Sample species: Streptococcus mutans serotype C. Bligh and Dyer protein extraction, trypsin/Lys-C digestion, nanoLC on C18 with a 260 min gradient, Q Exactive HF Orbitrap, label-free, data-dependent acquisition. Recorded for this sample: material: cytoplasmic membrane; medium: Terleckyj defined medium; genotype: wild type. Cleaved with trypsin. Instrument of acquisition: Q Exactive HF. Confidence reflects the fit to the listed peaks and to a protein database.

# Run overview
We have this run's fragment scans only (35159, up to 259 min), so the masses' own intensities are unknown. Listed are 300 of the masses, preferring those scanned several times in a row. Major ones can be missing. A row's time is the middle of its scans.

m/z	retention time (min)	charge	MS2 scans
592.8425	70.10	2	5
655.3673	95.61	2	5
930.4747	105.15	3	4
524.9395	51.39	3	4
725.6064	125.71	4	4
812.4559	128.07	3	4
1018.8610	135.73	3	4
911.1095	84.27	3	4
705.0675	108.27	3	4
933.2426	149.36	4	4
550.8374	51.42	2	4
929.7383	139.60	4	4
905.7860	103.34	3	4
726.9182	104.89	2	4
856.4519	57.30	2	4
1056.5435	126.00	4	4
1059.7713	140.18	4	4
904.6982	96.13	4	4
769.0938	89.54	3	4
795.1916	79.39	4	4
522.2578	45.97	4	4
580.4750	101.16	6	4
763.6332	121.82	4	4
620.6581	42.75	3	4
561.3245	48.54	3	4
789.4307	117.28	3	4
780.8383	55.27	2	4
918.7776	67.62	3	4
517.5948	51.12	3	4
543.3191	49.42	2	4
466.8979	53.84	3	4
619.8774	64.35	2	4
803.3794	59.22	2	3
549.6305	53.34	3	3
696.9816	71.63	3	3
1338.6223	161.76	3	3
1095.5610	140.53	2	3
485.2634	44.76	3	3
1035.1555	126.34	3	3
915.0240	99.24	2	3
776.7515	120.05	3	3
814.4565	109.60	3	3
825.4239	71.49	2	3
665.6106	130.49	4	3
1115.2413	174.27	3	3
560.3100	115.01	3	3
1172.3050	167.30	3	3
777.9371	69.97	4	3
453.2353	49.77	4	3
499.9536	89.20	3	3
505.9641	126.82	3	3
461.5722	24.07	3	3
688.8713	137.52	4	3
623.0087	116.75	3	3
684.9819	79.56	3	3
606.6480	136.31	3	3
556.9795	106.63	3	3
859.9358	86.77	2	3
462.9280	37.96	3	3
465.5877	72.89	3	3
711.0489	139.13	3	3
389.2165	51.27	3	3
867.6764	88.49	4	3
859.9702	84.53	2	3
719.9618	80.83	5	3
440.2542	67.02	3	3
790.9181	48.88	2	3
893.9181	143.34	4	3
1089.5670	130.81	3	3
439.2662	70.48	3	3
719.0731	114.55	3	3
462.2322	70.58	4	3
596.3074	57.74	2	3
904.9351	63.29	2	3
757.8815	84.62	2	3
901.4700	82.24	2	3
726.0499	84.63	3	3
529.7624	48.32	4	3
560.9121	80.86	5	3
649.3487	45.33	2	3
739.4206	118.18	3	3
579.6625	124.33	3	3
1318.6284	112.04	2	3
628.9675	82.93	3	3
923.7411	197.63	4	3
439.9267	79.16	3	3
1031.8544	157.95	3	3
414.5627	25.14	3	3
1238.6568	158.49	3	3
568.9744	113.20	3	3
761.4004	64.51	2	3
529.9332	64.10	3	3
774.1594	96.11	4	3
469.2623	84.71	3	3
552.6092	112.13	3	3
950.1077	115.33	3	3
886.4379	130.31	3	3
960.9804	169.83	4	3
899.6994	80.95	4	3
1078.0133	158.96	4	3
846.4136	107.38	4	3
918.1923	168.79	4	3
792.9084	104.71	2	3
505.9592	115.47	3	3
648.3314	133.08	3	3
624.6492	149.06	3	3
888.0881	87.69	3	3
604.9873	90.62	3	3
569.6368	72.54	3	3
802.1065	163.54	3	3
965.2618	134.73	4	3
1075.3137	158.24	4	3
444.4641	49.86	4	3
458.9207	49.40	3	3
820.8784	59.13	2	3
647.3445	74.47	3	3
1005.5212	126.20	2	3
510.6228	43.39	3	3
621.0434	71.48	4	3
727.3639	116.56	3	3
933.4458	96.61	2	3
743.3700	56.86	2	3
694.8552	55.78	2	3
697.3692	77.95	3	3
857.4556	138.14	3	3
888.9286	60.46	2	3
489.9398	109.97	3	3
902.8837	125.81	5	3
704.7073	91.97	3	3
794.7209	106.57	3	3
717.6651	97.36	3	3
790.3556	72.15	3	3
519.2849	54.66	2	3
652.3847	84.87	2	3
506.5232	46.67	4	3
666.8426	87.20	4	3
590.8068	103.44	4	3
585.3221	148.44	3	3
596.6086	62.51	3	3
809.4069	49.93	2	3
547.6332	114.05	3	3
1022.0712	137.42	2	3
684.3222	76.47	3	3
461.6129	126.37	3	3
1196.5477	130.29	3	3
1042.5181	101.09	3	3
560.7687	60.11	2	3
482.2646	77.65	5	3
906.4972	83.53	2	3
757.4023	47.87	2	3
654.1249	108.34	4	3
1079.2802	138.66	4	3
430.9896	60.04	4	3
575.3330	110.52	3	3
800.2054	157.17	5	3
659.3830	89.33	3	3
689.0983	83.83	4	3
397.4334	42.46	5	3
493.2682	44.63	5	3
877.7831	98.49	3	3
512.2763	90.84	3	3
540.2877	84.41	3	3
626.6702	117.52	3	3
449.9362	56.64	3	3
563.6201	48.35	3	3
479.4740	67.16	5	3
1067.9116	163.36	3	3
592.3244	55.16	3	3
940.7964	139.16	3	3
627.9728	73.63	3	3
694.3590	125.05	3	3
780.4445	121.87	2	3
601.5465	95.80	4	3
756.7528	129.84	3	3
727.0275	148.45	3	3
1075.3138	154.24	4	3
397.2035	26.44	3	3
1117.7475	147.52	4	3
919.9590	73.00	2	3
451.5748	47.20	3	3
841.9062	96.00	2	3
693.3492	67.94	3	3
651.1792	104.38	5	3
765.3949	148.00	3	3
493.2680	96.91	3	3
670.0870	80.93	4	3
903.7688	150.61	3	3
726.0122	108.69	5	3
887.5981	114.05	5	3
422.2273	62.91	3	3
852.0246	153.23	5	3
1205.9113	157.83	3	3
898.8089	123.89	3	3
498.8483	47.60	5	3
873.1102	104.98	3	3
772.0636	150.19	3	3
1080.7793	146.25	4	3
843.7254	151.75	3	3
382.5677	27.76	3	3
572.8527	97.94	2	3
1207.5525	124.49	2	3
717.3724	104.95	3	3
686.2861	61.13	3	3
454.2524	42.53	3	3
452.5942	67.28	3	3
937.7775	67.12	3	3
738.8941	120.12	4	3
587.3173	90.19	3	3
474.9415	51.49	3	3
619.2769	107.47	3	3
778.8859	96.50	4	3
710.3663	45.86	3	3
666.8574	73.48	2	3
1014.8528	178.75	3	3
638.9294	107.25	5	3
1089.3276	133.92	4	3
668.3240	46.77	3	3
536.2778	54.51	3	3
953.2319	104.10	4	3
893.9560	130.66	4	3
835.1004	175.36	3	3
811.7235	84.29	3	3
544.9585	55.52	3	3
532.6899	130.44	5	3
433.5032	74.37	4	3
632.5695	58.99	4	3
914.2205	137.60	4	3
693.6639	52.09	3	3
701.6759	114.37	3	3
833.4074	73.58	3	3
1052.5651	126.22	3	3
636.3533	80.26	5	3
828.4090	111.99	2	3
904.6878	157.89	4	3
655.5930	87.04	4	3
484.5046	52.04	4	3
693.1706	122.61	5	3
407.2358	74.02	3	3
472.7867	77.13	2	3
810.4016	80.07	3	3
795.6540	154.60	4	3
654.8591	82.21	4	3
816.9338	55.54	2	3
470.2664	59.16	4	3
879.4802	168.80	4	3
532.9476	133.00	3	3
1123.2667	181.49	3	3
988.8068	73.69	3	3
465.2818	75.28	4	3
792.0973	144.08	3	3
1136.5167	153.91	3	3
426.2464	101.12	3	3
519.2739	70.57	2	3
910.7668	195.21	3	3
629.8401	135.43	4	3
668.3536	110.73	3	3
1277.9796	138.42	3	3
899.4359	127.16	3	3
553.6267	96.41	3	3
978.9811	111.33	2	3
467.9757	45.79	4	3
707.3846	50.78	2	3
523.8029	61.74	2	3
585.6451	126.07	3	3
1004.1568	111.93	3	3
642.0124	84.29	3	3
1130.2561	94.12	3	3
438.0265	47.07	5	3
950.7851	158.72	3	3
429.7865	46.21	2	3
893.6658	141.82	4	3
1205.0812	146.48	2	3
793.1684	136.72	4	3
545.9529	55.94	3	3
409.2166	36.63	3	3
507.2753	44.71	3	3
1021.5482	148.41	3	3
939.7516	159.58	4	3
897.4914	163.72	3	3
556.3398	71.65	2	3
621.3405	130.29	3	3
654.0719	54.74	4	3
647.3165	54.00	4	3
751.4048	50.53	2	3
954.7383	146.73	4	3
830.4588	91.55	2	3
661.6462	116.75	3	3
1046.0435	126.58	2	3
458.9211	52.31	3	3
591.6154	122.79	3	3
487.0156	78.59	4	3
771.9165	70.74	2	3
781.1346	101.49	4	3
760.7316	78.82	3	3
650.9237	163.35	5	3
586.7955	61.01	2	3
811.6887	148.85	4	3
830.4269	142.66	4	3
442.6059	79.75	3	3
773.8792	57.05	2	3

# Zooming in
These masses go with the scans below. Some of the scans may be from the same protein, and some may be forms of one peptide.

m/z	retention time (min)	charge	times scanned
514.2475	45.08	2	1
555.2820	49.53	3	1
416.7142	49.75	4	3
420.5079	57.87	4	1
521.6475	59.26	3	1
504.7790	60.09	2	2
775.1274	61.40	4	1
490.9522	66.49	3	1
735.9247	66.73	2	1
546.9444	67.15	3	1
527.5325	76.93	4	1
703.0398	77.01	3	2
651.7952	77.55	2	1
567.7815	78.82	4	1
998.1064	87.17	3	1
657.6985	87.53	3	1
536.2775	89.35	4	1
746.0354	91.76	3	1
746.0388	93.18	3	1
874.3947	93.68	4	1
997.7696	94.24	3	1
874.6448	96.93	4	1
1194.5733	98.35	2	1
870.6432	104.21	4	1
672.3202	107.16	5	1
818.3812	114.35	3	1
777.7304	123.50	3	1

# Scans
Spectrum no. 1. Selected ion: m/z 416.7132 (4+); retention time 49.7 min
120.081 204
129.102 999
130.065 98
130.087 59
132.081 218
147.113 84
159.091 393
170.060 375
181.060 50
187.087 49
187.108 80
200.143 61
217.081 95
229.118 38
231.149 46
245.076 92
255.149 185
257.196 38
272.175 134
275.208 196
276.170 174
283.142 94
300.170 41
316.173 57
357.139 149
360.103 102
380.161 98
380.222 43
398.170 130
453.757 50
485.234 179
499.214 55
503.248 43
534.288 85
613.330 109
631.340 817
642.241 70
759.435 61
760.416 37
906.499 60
Possible identities: {"WLDEDVFKPSGDKK": "almost certain"}
Peak labels:
- 120.08: Imm-F
- 129.10: y1-18
- 130.09: y1-17
- 147.11: y1
- 159.09: Imm-W
- 187.11: y3-17^2
- 217.08: int(DE-28)
- 229.12: int(LD)
- 245.08: int(DE)
- 257.20: y2-18
- 272.18: a2
- 275.21: y2
- 276.17: int(FK)
- 300.17: b2
- 316.17: y6^2
- 357.14: int(PSGD)
- 360.10: int(DED)
- 380.22: y7^2
- 453.76: y8^2
- 485.23: int(PSGDK)
- 534.29: y5
- 613.33: y6-18
- 631.34: y6
- 759.44: y7
- 906.50: y8

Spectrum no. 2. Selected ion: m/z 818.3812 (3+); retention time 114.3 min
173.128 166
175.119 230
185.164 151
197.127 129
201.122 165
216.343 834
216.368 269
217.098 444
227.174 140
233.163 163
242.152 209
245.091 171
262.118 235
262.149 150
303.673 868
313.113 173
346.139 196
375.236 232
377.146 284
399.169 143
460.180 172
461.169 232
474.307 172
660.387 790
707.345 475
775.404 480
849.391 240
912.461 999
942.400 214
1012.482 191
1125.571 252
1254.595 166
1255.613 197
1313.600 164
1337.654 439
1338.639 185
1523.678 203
Possible identities: {"FNDTFLQWM(ox)ENVHDWVISR": "almost certain"}
Peak labels:
- 173.13: int(IS-28)
- 175.12: y1
- 201.12: int(IS)
- 242.15: int(LQ)
- 245.09: b2-17
- 262.12: b2
- 262.15: y2
- 375.24: y3
- 377.15: b3
- 460.18: b4-18
- 461.17: b4-17
- 474.31: y4
- 660.39: y5
- 775.40: y6
- 849.39: b7-17
- 912.46: y7
- 1125.57: y9
- 1337.65: y11-64
- 1523.68: b12-18

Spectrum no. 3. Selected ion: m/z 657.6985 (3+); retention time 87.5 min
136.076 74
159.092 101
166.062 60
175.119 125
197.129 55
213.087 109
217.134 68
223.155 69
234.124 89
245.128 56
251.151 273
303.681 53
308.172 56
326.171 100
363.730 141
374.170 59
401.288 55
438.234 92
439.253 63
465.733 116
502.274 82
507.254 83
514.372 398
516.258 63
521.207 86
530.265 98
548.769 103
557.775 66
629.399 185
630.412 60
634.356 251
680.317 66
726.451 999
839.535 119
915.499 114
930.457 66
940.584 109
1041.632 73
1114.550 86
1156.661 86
Possible identities: {"LHLGHAWDTTLPDIIIR": "almost certain"}
Peak labels:
- 159.09: Imm-W
- 175.12: y1
- 213.09: int(PD)
- 223.16: a2
- 251.15: b2
- 308.17: int(HLG)
- 326.17: int(LPD)
- 363.73: y6^2
- 401.29: y3
- 439.25: int(LPDI)
- 465.73: b8^2
- 507.25: b9-18^2
- 514.37: y4
- 516.26: b9^2
- 557.78: b10-18^2
- 629.40: y5
- 726.45: y6
- 839.54: y7
- 930.46: b8
- 940.58: y8
- 1041.63: y9
- 1114.55: b10-18
- 1156.66: y10

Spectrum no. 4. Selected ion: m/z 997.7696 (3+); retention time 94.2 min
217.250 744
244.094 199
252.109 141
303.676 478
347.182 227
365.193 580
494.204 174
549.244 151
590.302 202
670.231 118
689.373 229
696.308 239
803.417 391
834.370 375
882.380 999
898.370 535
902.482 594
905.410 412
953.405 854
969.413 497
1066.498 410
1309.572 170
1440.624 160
Possible identities: {"HNLPQVNVM(ox)NDDGTMNELAGEFAGMDR": "highly likely", "HNLPQVNVMNDDGTM(ox)NELAGEFAGMDR": "less likely"}
The site of the modification is ambiguous.
Peak labels, assuming the first:
- 244.09: int(NE)
- 252.11: b2
- 347.18: b3-18
- 365.19: b3
- 549.24: y5
- 590.30: b5
- 689.37: b6
- 696.31: y6
- 803.42: b7
- 882.38: y8
- 902.48: b8
- 953.41: y9
- 1066.50: y10
- 1309.57: y12
- 1440.62: y13

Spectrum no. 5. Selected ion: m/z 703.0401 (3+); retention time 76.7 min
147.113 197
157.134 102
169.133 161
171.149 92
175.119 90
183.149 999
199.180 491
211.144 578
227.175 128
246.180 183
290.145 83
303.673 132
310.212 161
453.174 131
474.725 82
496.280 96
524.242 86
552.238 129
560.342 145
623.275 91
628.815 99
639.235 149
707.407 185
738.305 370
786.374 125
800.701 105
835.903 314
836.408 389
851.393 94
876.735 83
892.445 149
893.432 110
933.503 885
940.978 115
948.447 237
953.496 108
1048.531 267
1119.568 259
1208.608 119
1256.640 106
Possible identities: {"LIPIVADEHADPEFGTGVVK": "almost certain"}
Peak labels:
- 147.11: y1
- 183.15: int(IP-28)
- 199.18: a2
- 211.14: int(IP)
- 227.18: b2
- 246.18: y2
- 310.21: int(PIV)
- 453.17: int(ADEH)
- 496.28: int(PIVAD)
- 560.34: y6
- 628.82: y12^2
- 707.41: y7
- 786.37: y15^2
- 835.90: y16^2
- 836.41: y16^2+i
- 892.45: y17^2
- 933.50: y9
- 940.98: y18^2
- 1048.53: y10
- 1119.57: y11
- 1256.64: y12

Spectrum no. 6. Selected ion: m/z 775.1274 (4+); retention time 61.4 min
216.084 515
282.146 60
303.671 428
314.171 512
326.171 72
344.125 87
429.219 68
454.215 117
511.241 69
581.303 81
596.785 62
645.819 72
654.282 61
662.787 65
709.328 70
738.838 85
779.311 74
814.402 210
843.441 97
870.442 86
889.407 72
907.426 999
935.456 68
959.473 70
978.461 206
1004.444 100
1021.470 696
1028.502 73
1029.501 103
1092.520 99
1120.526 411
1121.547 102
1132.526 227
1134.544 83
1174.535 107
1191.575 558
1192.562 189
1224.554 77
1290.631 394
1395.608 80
Possible identities: {"ALEVATTRPETM(ox)FGDTAVAVNPNDDRYK": "highly likely"}
Peak labels:
- 282.15: y4-18^2
- 314.17: b3
- 454.22: y7^2
- 511.24: y8^2
- 581.30: y4
- 645.82: y11^2
- 889.41: y7-18
- 907.43: y7
- 1004.44: y8-17
- 1021.47: y8
- 1120.53: y9
- 1174.54: y10-17
- 1191.58: y10
- 1192.56: b23-18^2
- 1290.63: y11

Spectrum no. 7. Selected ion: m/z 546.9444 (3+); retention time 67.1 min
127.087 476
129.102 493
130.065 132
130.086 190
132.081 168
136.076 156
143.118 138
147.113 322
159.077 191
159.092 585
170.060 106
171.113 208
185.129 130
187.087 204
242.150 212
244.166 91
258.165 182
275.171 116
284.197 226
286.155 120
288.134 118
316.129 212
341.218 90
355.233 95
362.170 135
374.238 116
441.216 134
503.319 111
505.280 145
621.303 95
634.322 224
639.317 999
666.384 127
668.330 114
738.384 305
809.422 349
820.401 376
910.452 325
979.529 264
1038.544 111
Possible identities: {"VWEWKDEYAATIK": "almost certain"}
Peak labels:
- 129.10: y1-18
- 130.09: y1-17
- 136.08: Imm-Y
- 147.11: y1
- 159.09: Imm-W
- 286.16: b2
- 503.32: y5
- 666.38: y6
- 668.33: y11-18^2
- 910.45: y8
- 1038.54: y9
Further peaks fit a co-eluting peptide: LGLAVPTYMK [z=2] - b2 171.11, b3 284.20, b4 355.23, y3 441.22, y5 639.32, y6 738.38, y7 809.42, y9 979.53

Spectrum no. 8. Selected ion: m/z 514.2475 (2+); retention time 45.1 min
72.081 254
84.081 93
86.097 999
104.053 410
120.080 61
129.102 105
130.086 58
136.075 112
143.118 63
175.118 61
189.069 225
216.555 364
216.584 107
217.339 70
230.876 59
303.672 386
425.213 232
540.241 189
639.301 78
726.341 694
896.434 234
Possible identities: {"MGISVDYSR": "almost certain"}
Peak labels:
- 72.08: Imm-V
- 86.10: Imm-L/I
- 104.05: Imm-M
- 136.08: Imm-Y
- 175.12: y1
- 189.07: b2
- 425.21: y3
- 540.24: y4
- 639.30: y5
- 726.34: y6
- 896.43: y8

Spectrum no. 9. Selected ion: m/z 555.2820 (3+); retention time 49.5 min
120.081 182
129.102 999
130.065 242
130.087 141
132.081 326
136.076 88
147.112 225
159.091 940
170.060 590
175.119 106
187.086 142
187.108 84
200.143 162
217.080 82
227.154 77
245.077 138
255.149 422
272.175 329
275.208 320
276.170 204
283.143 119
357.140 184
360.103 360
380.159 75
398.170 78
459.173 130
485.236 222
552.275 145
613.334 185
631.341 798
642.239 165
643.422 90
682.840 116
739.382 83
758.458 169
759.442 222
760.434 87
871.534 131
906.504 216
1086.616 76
Same neutral mass as scan 1, at another charge and at about the same time. Shared peaks include scan 1's y1, y2, y6, y7 and y8.
Possible identities: {"WLDEDVFKPSGDKK": "almost certain"}
Peak labels:
- 120.08: Imm-F
- 129.10: y1-18
- 130.09: y1-17
- 147.11: y1
- 159.09: Imm-W
- 187.11: y3-17^2
- 217.08: int(DE-28)
- 245.08: int(DE)
- 272.18: a2
- 275.21: y2
- 276.17: int(FK)
- 357.14: int(PSGD)
- 360.10: int(DED)
- 459.17: int(DEDV)
- 485.24: int(PSGDK)
- 613.33: y6-18
- 631.34: y6
- 682.84: y12^2
- 739.38: y13^2
- 759.44: y7
- 906.50: y8

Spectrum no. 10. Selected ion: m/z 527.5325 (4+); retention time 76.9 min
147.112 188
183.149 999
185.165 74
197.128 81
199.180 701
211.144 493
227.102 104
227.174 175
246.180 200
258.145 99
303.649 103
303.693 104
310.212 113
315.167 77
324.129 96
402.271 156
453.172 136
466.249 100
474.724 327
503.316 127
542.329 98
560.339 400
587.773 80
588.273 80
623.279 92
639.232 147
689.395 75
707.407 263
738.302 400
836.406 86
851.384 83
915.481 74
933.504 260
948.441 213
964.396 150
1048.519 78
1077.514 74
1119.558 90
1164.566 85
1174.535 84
The same neutral mass as scan 5, at another charge and at about the same time. Recurring here: scan 5's b2, y1, y2, y6, y7, y9, y10 and y11.
Possible identities: {"LIPIVADEHADPEFGTGVVK": "almost certain"}
Peak labels:
- 147.11: y1
- 199.18: a2
- 227.17: b2
- 246.18: y2
- 258.15: int(TGV)
- 310.21: int(PIV)
- 315.17: int(GTGV)
- 324.13: int(HAD)
- 402.27: y4
- 453.17: int(ADEH)
- 503.32: y5
- 542.33: y6-18
- 560.34: y6
- 689.40: y7-18
- 707.41: y7
- 915.48: y9-18
- 933.50: y9
- 1048.52: y10
- 1119.56: y11

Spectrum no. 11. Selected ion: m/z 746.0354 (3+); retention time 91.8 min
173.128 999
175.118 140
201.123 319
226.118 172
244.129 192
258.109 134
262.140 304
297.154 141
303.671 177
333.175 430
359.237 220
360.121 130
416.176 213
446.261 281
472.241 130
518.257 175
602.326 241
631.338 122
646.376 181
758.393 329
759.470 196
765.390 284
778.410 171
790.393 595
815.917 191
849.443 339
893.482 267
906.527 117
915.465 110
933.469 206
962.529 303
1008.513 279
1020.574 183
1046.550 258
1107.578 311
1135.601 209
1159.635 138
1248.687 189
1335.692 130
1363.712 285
Possible identities: unidentified

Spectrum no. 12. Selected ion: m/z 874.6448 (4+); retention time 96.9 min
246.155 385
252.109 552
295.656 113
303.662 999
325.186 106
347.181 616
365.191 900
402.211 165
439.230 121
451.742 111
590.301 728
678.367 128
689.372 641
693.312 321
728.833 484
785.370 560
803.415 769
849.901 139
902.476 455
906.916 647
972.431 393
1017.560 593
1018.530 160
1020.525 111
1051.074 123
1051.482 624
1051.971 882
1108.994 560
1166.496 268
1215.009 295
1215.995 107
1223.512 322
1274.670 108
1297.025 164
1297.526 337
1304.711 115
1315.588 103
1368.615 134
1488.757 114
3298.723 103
Possible identities: {"HNLPQVNVM(ox)NDDGTMNELAGEFAGMDRFEAR with an M+1 precursor": "highly likely"}
Peak labels:
- 246.16: y2
- 252.11: b2
- 295.66: b5^2
- 325.19: int(NLP)
- 347.18: b3-18
- 365.19: b3
- 402.21: b7^2
- 439.23: int(PQVN)
- 451.74: b8^2
- 590.30: b5
- 678.37: y5
- 689.37: b6
- 693.31: y12^2
- 728.83: y13^2
- 785.37: y14^2
- 803.42: b7
- 849.90: y15^2
- 902.48: b8
- 906.92: y16^2
- 972.43: y17^2
- 1051.48: y19^2
- 1108.99: y20^2
- 1166.50: y21^2
- 1215.01: y22-17^2
- 1223.51: y22^2
- 1297.03: y23^2
- 1297.53: y23^2+i
- 1368.62: y12-17

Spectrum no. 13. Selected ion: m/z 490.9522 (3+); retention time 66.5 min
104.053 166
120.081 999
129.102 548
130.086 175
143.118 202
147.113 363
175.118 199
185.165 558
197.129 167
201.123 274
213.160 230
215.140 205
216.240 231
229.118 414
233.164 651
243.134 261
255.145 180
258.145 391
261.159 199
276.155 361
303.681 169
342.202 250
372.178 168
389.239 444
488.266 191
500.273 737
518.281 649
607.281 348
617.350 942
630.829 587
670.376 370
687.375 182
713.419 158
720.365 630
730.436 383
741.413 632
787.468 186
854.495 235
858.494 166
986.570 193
Possible identities: {"KLEEIGALVEIEK": "almost certain"}
Peak labels:
- 129.10: y1-18
- 130.09: y1-17
- 147.11: y1
- 185.17: int(LV-28)
- 201.12: int(VE-28)
- 213.16: int(LV)
- 215.14: int(LE-28)
- 229.12: int(VE)
- 243.13: int(LE)
- 258.15: y2-18
- 276.16: y2
- 342.20: int(LVE)
- 372.18: int(LEE)
- 389.24: y3
- 500.27: b4
- 518.28: y4
- 617.35: y5
- 670.38: b6
- 713.42: a7
- 730.44: y6
- 741.41: b7
- 854.50: b8
- 858.49: y8

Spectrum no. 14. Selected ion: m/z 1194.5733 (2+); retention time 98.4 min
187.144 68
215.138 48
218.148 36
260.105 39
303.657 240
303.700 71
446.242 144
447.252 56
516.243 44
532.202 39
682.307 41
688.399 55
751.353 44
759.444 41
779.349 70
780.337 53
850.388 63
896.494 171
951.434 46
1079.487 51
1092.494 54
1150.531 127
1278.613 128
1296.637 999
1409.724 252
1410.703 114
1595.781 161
Possible identities: {"MQGFDTLWLPGMDHAGIATQAK": "highly likely"}
Peak labels:
- 187.14: int(TL-28)
- 215.14: int(TL)
- 218.15: y2
- 260.11: b2
- 447.25: y4
- 516.24: int(DTLW)
- 688.40: y7
- 759.44: y8
- 896.49: y9
- 1278.61: y13-18
- 1296.64: y13
- 1409.72: y14
- 1595.78: y15

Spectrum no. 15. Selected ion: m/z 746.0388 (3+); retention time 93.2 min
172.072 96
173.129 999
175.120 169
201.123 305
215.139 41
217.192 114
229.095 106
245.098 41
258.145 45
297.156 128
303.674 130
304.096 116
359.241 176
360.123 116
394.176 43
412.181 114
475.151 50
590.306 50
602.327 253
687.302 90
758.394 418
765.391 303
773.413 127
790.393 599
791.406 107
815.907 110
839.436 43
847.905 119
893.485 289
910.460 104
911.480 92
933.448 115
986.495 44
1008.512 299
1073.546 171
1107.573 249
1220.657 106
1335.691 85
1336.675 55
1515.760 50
Possible identities: not identified

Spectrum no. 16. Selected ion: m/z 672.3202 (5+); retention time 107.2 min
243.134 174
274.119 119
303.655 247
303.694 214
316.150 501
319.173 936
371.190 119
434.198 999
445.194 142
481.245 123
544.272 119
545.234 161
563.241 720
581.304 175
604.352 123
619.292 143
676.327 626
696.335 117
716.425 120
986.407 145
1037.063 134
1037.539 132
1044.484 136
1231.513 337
Possible identities: {"TALSDIEVIHKDVEGAFYHMNYM(ox)LEDGSR with an M+1 precursor": "about even", "TALSDIEVIHKDVEGAFYHM(ox)NYMLEDGSR with an M+1 precursor": "less likely"}
The site of the modification is ambiguous.
Peak labels, assuming the first:
- 243.13: int(IE)
- 316.15: int(LSD)
- 319.17: y3
- 434.20: y4
- 445.19: int(SDIE)
- 545.23: y5-18
- 563.24: y5
- 676.33: y6
- 1231.51: y10

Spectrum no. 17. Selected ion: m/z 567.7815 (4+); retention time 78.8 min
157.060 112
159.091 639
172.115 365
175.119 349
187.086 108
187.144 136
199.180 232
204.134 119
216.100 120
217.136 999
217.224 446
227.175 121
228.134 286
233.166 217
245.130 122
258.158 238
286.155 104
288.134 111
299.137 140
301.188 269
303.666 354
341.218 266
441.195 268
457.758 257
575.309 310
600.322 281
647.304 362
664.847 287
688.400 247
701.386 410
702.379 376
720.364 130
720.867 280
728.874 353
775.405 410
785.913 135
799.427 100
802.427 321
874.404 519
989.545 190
Possible identities: {"VWEWKDEYAATIKEQWGK with an M+1 precursor": "more likely than not"}
Peak labels:
- 159.09: Imm-W
- 204.13: y2
- 258.16: a2
- 286.16: b2
- 647.30: y5
- 775.41: y6
- 989.55: y8

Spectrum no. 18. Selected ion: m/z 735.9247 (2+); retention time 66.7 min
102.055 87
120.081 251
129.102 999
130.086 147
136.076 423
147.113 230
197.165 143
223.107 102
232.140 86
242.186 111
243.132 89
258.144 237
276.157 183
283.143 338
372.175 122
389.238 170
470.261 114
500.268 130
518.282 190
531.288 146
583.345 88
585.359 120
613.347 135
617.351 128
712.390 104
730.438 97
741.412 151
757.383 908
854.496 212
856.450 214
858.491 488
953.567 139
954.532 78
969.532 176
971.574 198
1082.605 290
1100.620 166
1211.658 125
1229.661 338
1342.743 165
The same neutral mass as scan 13, in a different charge state and at about the same time. Recurring here: that scan's b8, y1, y2, y3, y4, y5, y6 and y8.
Possible identities: {"KLEEIGALVEIEK": "almost certain"}
Peak labels:
- 102.06: Imm-E
- 129.10: y1-18
- 130.09: y1-17
- 147.11: y1
- 242.19: b2
- 243.13: int(LE)
- 258.14: y2-18
- 276.16: y2
- 372.18: int(LEE)
- 389.24: y3
- 500.27: b4
- 518.28: y4
- 617.35: y5
- 730.44: y6
- 741.41: b7
- 854.50: b8
- 858.49: y8
- 953.57: b9
- 971.57: y9
- 1082.61: b10
- 1100.62: y10
- 1211.66: y11-18
- 1229.66: y11
- 1342.74: y12
Further peaks fit a co-eluting peptide: YFQGSVNEANKLVPEGIEGR [z=3] - y2 232.14, y5 531.29, y7 757.38, y8 856.45, y9 969.53

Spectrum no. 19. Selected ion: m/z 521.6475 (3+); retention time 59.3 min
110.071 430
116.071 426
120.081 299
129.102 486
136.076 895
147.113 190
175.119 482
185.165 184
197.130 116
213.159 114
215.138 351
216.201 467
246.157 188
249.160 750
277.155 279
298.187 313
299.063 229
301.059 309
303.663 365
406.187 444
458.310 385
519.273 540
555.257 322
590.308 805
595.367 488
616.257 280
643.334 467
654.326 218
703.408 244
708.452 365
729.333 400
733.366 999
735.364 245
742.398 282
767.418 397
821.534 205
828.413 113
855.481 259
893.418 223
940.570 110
Possible identities: {"RPFQNVLIHGLIR": "almost certain"}
Peak labels:
- 110.07: Imm-H
- 120.08: Imm-F
- 175.12: y1
- 298.19: y5^2
- 458.31: y4
- 595.37: y5
- 643.33: b5
- 708.45: y6
- 742.40: b6
- 821.53: y7
- 855.48: b7

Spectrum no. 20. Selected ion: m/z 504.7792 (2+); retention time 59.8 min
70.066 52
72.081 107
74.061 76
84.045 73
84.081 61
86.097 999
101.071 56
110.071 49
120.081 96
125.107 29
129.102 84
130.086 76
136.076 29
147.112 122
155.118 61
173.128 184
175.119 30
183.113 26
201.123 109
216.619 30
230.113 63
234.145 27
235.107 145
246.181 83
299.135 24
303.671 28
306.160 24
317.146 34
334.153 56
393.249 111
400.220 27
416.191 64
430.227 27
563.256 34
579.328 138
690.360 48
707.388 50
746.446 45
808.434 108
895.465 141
Possible identities: {"LSTQWFVK": "almost certain"}
Peak labels:
- 72.08: Imm-V
- 74.06: Imm-T
- 84.05: Imm-Q-17
- 84.08: Imm-K-17
- 86.10: Imm-L/I
- 101.07: Imm-Q
- 120.08: Imm-F
- 129.10: y1-18
- 130.09: y1-17
- 147.11: y1
- 173.13: a2
- 183.11: b2-18
- 201.12: b2
- 230.11: int(TQ)
- 246.18: y2
- 299.14: int(STQ-18)
- 306.16: int(WF-28)
- 317.15: int(STQ)
- 334.15: int(WF)
- 393.25: y3
- 416.19: int(TQW)
- 430.23: b4
- 563.26: int(TQWF)
- 579.33: y4
- 690.36: y5-17
- 707.39: y5
- 808.43: y6
- 895.47: y7

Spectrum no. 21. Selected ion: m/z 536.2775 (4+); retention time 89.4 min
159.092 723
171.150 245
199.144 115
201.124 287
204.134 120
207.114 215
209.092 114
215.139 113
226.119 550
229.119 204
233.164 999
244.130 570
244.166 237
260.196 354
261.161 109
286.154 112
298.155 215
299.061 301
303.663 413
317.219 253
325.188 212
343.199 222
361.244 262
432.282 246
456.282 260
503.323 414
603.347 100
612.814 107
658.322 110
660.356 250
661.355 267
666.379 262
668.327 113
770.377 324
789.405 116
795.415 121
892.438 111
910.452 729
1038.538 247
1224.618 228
Relative to scan 7, the neutral mass is about 503.27 Da heavier. Shared peaks include scan 7's y5, y6, y8 and y9.
Possible identities: {"FLDKVWEWKDEYAATIK": "almost certain"}
Peak labels:
- 159.09: Imm-W
- 201.12: int(LD-28)
- 215.14: int(TI)
- 229.12: int(LD)
- 233.16: a2
- 244.13: b4-17^2
- 260.20: y2
- 261.16: b2
- 286.15: int(VW)
- 343.20: int(DKV)
- 361.24: y3
- 432.28: y4
- 456.28: int(LDKV)
- 503.32: y5
- 603.35: b5
- 612.81: y10^2
- 666.38: y6
- 668.33: y11-18^2
- 770.38: y12^2
- 795.42: y7
- 892.44: y8-18
- 910.45: y8
- 1038.54: y9
- 1224.62: y10

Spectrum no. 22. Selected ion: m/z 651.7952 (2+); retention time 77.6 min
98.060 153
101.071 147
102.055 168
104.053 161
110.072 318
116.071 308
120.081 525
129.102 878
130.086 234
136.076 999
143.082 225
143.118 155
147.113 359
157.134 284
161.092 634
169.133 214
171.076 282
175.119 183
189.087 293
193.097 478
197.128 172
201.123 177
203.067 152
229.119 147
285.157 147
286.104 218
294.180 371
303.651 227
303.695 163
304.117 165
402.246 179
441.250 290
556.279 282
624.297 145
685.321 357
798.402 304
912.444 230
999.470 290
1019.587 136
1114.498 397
Possible identities: {"TSDSNLEDFFK": "almost certain"}
Peak labels:
- 102.06: Imm-E
- 120.08: Imm-F
- 129.10: y1-18
- 130.09: y1-17
- 147.11: y1
- 161.09: a2
- 171.08: b2-18
- 189.09: b2
- 203.07: int(SD)
- 286.10: b3-18
- 294.18: y2
- 304.12: b3
- 441.25: y3
- 556.28: y4
- 685.32: y5
- 798.40: y6
- 912.44: y7
- 999.47: y8
- 1114.50: y9

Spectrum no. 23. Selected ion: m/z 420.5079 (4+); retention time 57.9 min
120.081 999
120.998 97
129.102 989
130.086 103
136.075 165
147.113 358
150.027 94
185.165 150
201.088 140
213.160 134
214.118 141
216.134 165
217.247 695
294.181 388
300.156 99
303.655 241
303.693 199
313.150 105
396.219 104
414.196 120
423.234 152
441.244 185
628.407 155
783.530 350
Possible identities: {"AEVNVAPSKPITILVK": "highly likely"}
Peak labels:
- 129.10: y1-18
- 130.09: y1-17
- 147.11: y1
- 201.09: b2
- 300.16: b3
- 414.20: b4
- 783.53: y7

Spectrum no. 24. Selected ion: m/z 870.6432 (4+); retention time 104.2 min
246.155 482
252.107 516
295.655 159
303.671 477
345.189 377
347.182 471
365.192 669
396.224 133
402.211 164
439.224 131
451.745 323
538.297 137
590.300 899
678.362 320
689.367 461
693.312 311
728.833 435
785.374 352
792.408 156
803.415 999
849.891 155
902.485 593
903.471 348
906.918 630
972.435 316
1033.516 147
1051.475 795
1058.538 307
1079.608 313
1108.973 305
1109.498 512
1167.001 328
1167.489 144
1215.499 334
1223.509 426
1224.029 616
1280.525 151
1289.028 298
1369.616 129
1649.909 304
Possible identities: {"HNLPQVNVMNDDGTMNELAGEFAGMDRFEAR with an M+1 precursor": "highly likely"}
Peak labels:
- 246.16: y2
- 252.11: b2
- 295.66: b5^2
- 345.19: b6^2
- 347.18: b3-18
- 365.19: b3
- 402.21: b7^2
- 451.75: b8^2
- 538.30: int(PQVNV)
- 590.30: b5
- 678.36: y5
- 689.37: b6
- 693.31: y12^2
- 728.83: y13^2
- 785.37: y14^2
- 803.42: b7
- 849.89: y15^2
- 902.49: b8
- 906.92: y16^2
- 972.44: y17^2
- 1033.52: b9
- 1051.48: y19^2
- 1108.97: y20^2
- 1223.51: y22^2
- 1280.53: y23-17^2
- 1289.03: y23^2

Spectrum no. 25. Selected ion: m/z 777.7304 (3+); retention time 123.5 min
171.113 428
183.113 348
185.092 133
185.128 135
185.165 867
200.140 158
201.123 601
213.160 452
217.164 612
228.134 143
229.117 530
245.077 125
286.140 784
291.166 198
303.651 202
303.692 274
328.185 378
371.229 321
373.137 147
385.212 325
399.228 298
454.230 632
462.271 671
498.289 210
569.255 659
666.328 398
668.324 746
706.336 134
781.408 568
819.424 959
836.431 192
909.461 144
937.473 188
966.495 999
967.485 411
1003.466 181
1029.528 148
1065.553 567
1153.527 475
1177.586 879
Possible identities: {"KVDTDFLFVLDEQLVDYGSK": "almost certain"}
Peak labels:
- 291.17: y3
- 328.19: int(VLD)
- 373.14: int(DEQ)
- 454.23: y4
- 569.26: y5
- 668.32: y6
- 706.34: b6
- 781.41: y7
- 819.42: b7
- 909.46: y8
- 966.50: b8
- 1065.55: b9
- 1153.53: y10
Further peaks fit a co-eluting peptide: GLDIVIVTTANTDEESRELLTGLGM(ox)PFAK [z=4] - b2 171.11, b3 286.14, y4 462.27, b5 498.29, y6 666.33, y8 836.43, y9 937.47

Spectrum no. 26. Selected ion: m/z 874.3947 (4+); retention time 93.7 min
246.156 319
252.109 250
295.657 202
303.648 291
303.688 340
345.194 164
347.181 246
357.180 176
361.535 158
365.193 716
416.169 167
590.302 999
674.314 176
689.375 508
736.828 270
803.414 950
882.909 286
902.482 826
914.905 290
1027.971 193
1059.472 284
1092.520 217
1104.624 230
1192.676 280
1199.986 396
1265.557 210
Compared with scan 4, this peptide measures about 503.26 Da heavier. The peaks in common include scan 4's b2, b3, b5, b6, b7 and b8.
Possible identities: {"HNLPQVNVMNDDGTMNELAGEFAGM(ox)DRFEAR": "highly likely"}
Peak labels:
- 246.16: y2
- 252.11: b2
- 295.66: b5^2
- 345.19: b6^2
- 347.18: b3-18
- 365.19: b3
- 590.30: b5
- 689.38: b6
- 736.83: y13^2
- 803.41: b7
- 902.48: b8
- 914.91: y16^2
- 1059.47: y19^2

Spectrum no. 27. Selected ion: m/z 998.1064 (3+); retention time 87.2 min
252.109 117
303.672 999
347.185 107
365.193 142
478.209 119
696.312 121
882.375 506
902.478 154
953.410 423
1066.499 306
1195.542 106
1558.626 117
Possible identities: {"HNLPQVNVM(ox)NDDGTMNELAGEFAGMDR with an M+1 precursor": "highly likely"}
Peak labels:
- 252.11: b2
- 347.19: b3-18
- 365.19: b3
- 478.21: y4
- 696.31: y6
- 882.38: y8
- 902.48: b8
- 953.41: y9
- 1066.50: y10
- 1195.54: y11

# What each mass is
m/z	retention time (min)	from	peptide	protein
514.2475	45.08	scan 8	MGISVDYSR	valS
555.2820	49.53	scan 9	WLDEDVFKPSGDKK	a variant or close relative of valS
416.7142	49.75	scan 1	WLDEDVFKPSGDKK	a variant or close relative of valS
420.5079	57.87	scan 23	AEVNVAPSKPITILVK	valS
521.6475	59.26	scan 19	RPFQNVLIHGLIR	valS
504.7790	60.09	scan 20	LSTQWFVK	valS
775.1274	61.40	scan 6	ALEVATTRPETM(ox)FGDTAVAVNPNDDRYK	valS
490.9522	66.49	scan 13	KLEEIGALVEIEK	valS
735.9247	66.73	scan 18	KLEEIGALVEIEK	valS
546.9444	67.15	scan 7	VWEWKDEYAATIK	valS
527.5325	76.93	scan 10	LIPIVADEHADPEFGTGVVK	valS
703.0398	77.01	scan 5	LIPIVADEHADPEFGTGVVK	valS
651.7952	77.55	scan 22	TSDSNLEDFFK	valS
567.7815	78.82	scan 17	VWEWKDEYAATIKEQWGK with an M+1 precursor (uncertain)	valS, if the peptide is right
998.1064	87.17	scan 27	HNLPQVNVM(ox)NDDGTMNELAGEFAGMDR with an M+1 precursor	valS
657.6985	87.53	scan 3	LHLGHAWDTTLPDIIIR	valS
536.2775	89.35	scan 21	FLDKVWEWKDEYAATIK	valS
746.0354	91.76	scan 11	unknown	-
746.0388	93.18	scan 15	unknown	-
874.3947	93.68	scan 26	HNLPQVNVMNDDGTMNELAGEFAGM(ox)DRFEAR	valS
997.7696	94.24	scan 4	HNLPQVNVM(ox)NDDGTMNELAGEFAGMDR (site uncertain)	valS
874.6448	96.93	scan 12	HNLPQVNVM(ox)NDDGTMNELAGEFAGMDRFEAR with an M+1 precursor	valS
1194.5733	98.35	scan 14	MQGFDTLWLPGMDHAGIATQAK	valS
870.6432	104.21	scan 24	HNLPQVNVMNDDGTMNELAGEFAGMDRFEAR with an M+1 precursor	valS
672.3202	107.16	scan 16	TALSDIEVIHKDVEGAFYHMNYM(ox)LEDGSR with an M+1 precursor (only a guess)	valS, if the peptide is right
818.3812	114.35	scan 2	FNDTFLQWM(ox)ENVHDWVISR	valS
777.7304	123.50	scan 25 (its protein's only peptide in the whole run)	KVDTDFLFVLDEQLVDYGSK	recF (rests on one peptide)

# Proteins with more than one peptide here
- Scans 1, 2, 3, 4, 5, 6, 7, 8, 9, 10, 12, 13, 14, 18, 19, 20, 21, 22, 23, 24, 26 and 27: 16 peptides of Valine--tRNA ligase (valS, Q8DSL1) or of its close relatives. Scans 16 and 17 may belong here too.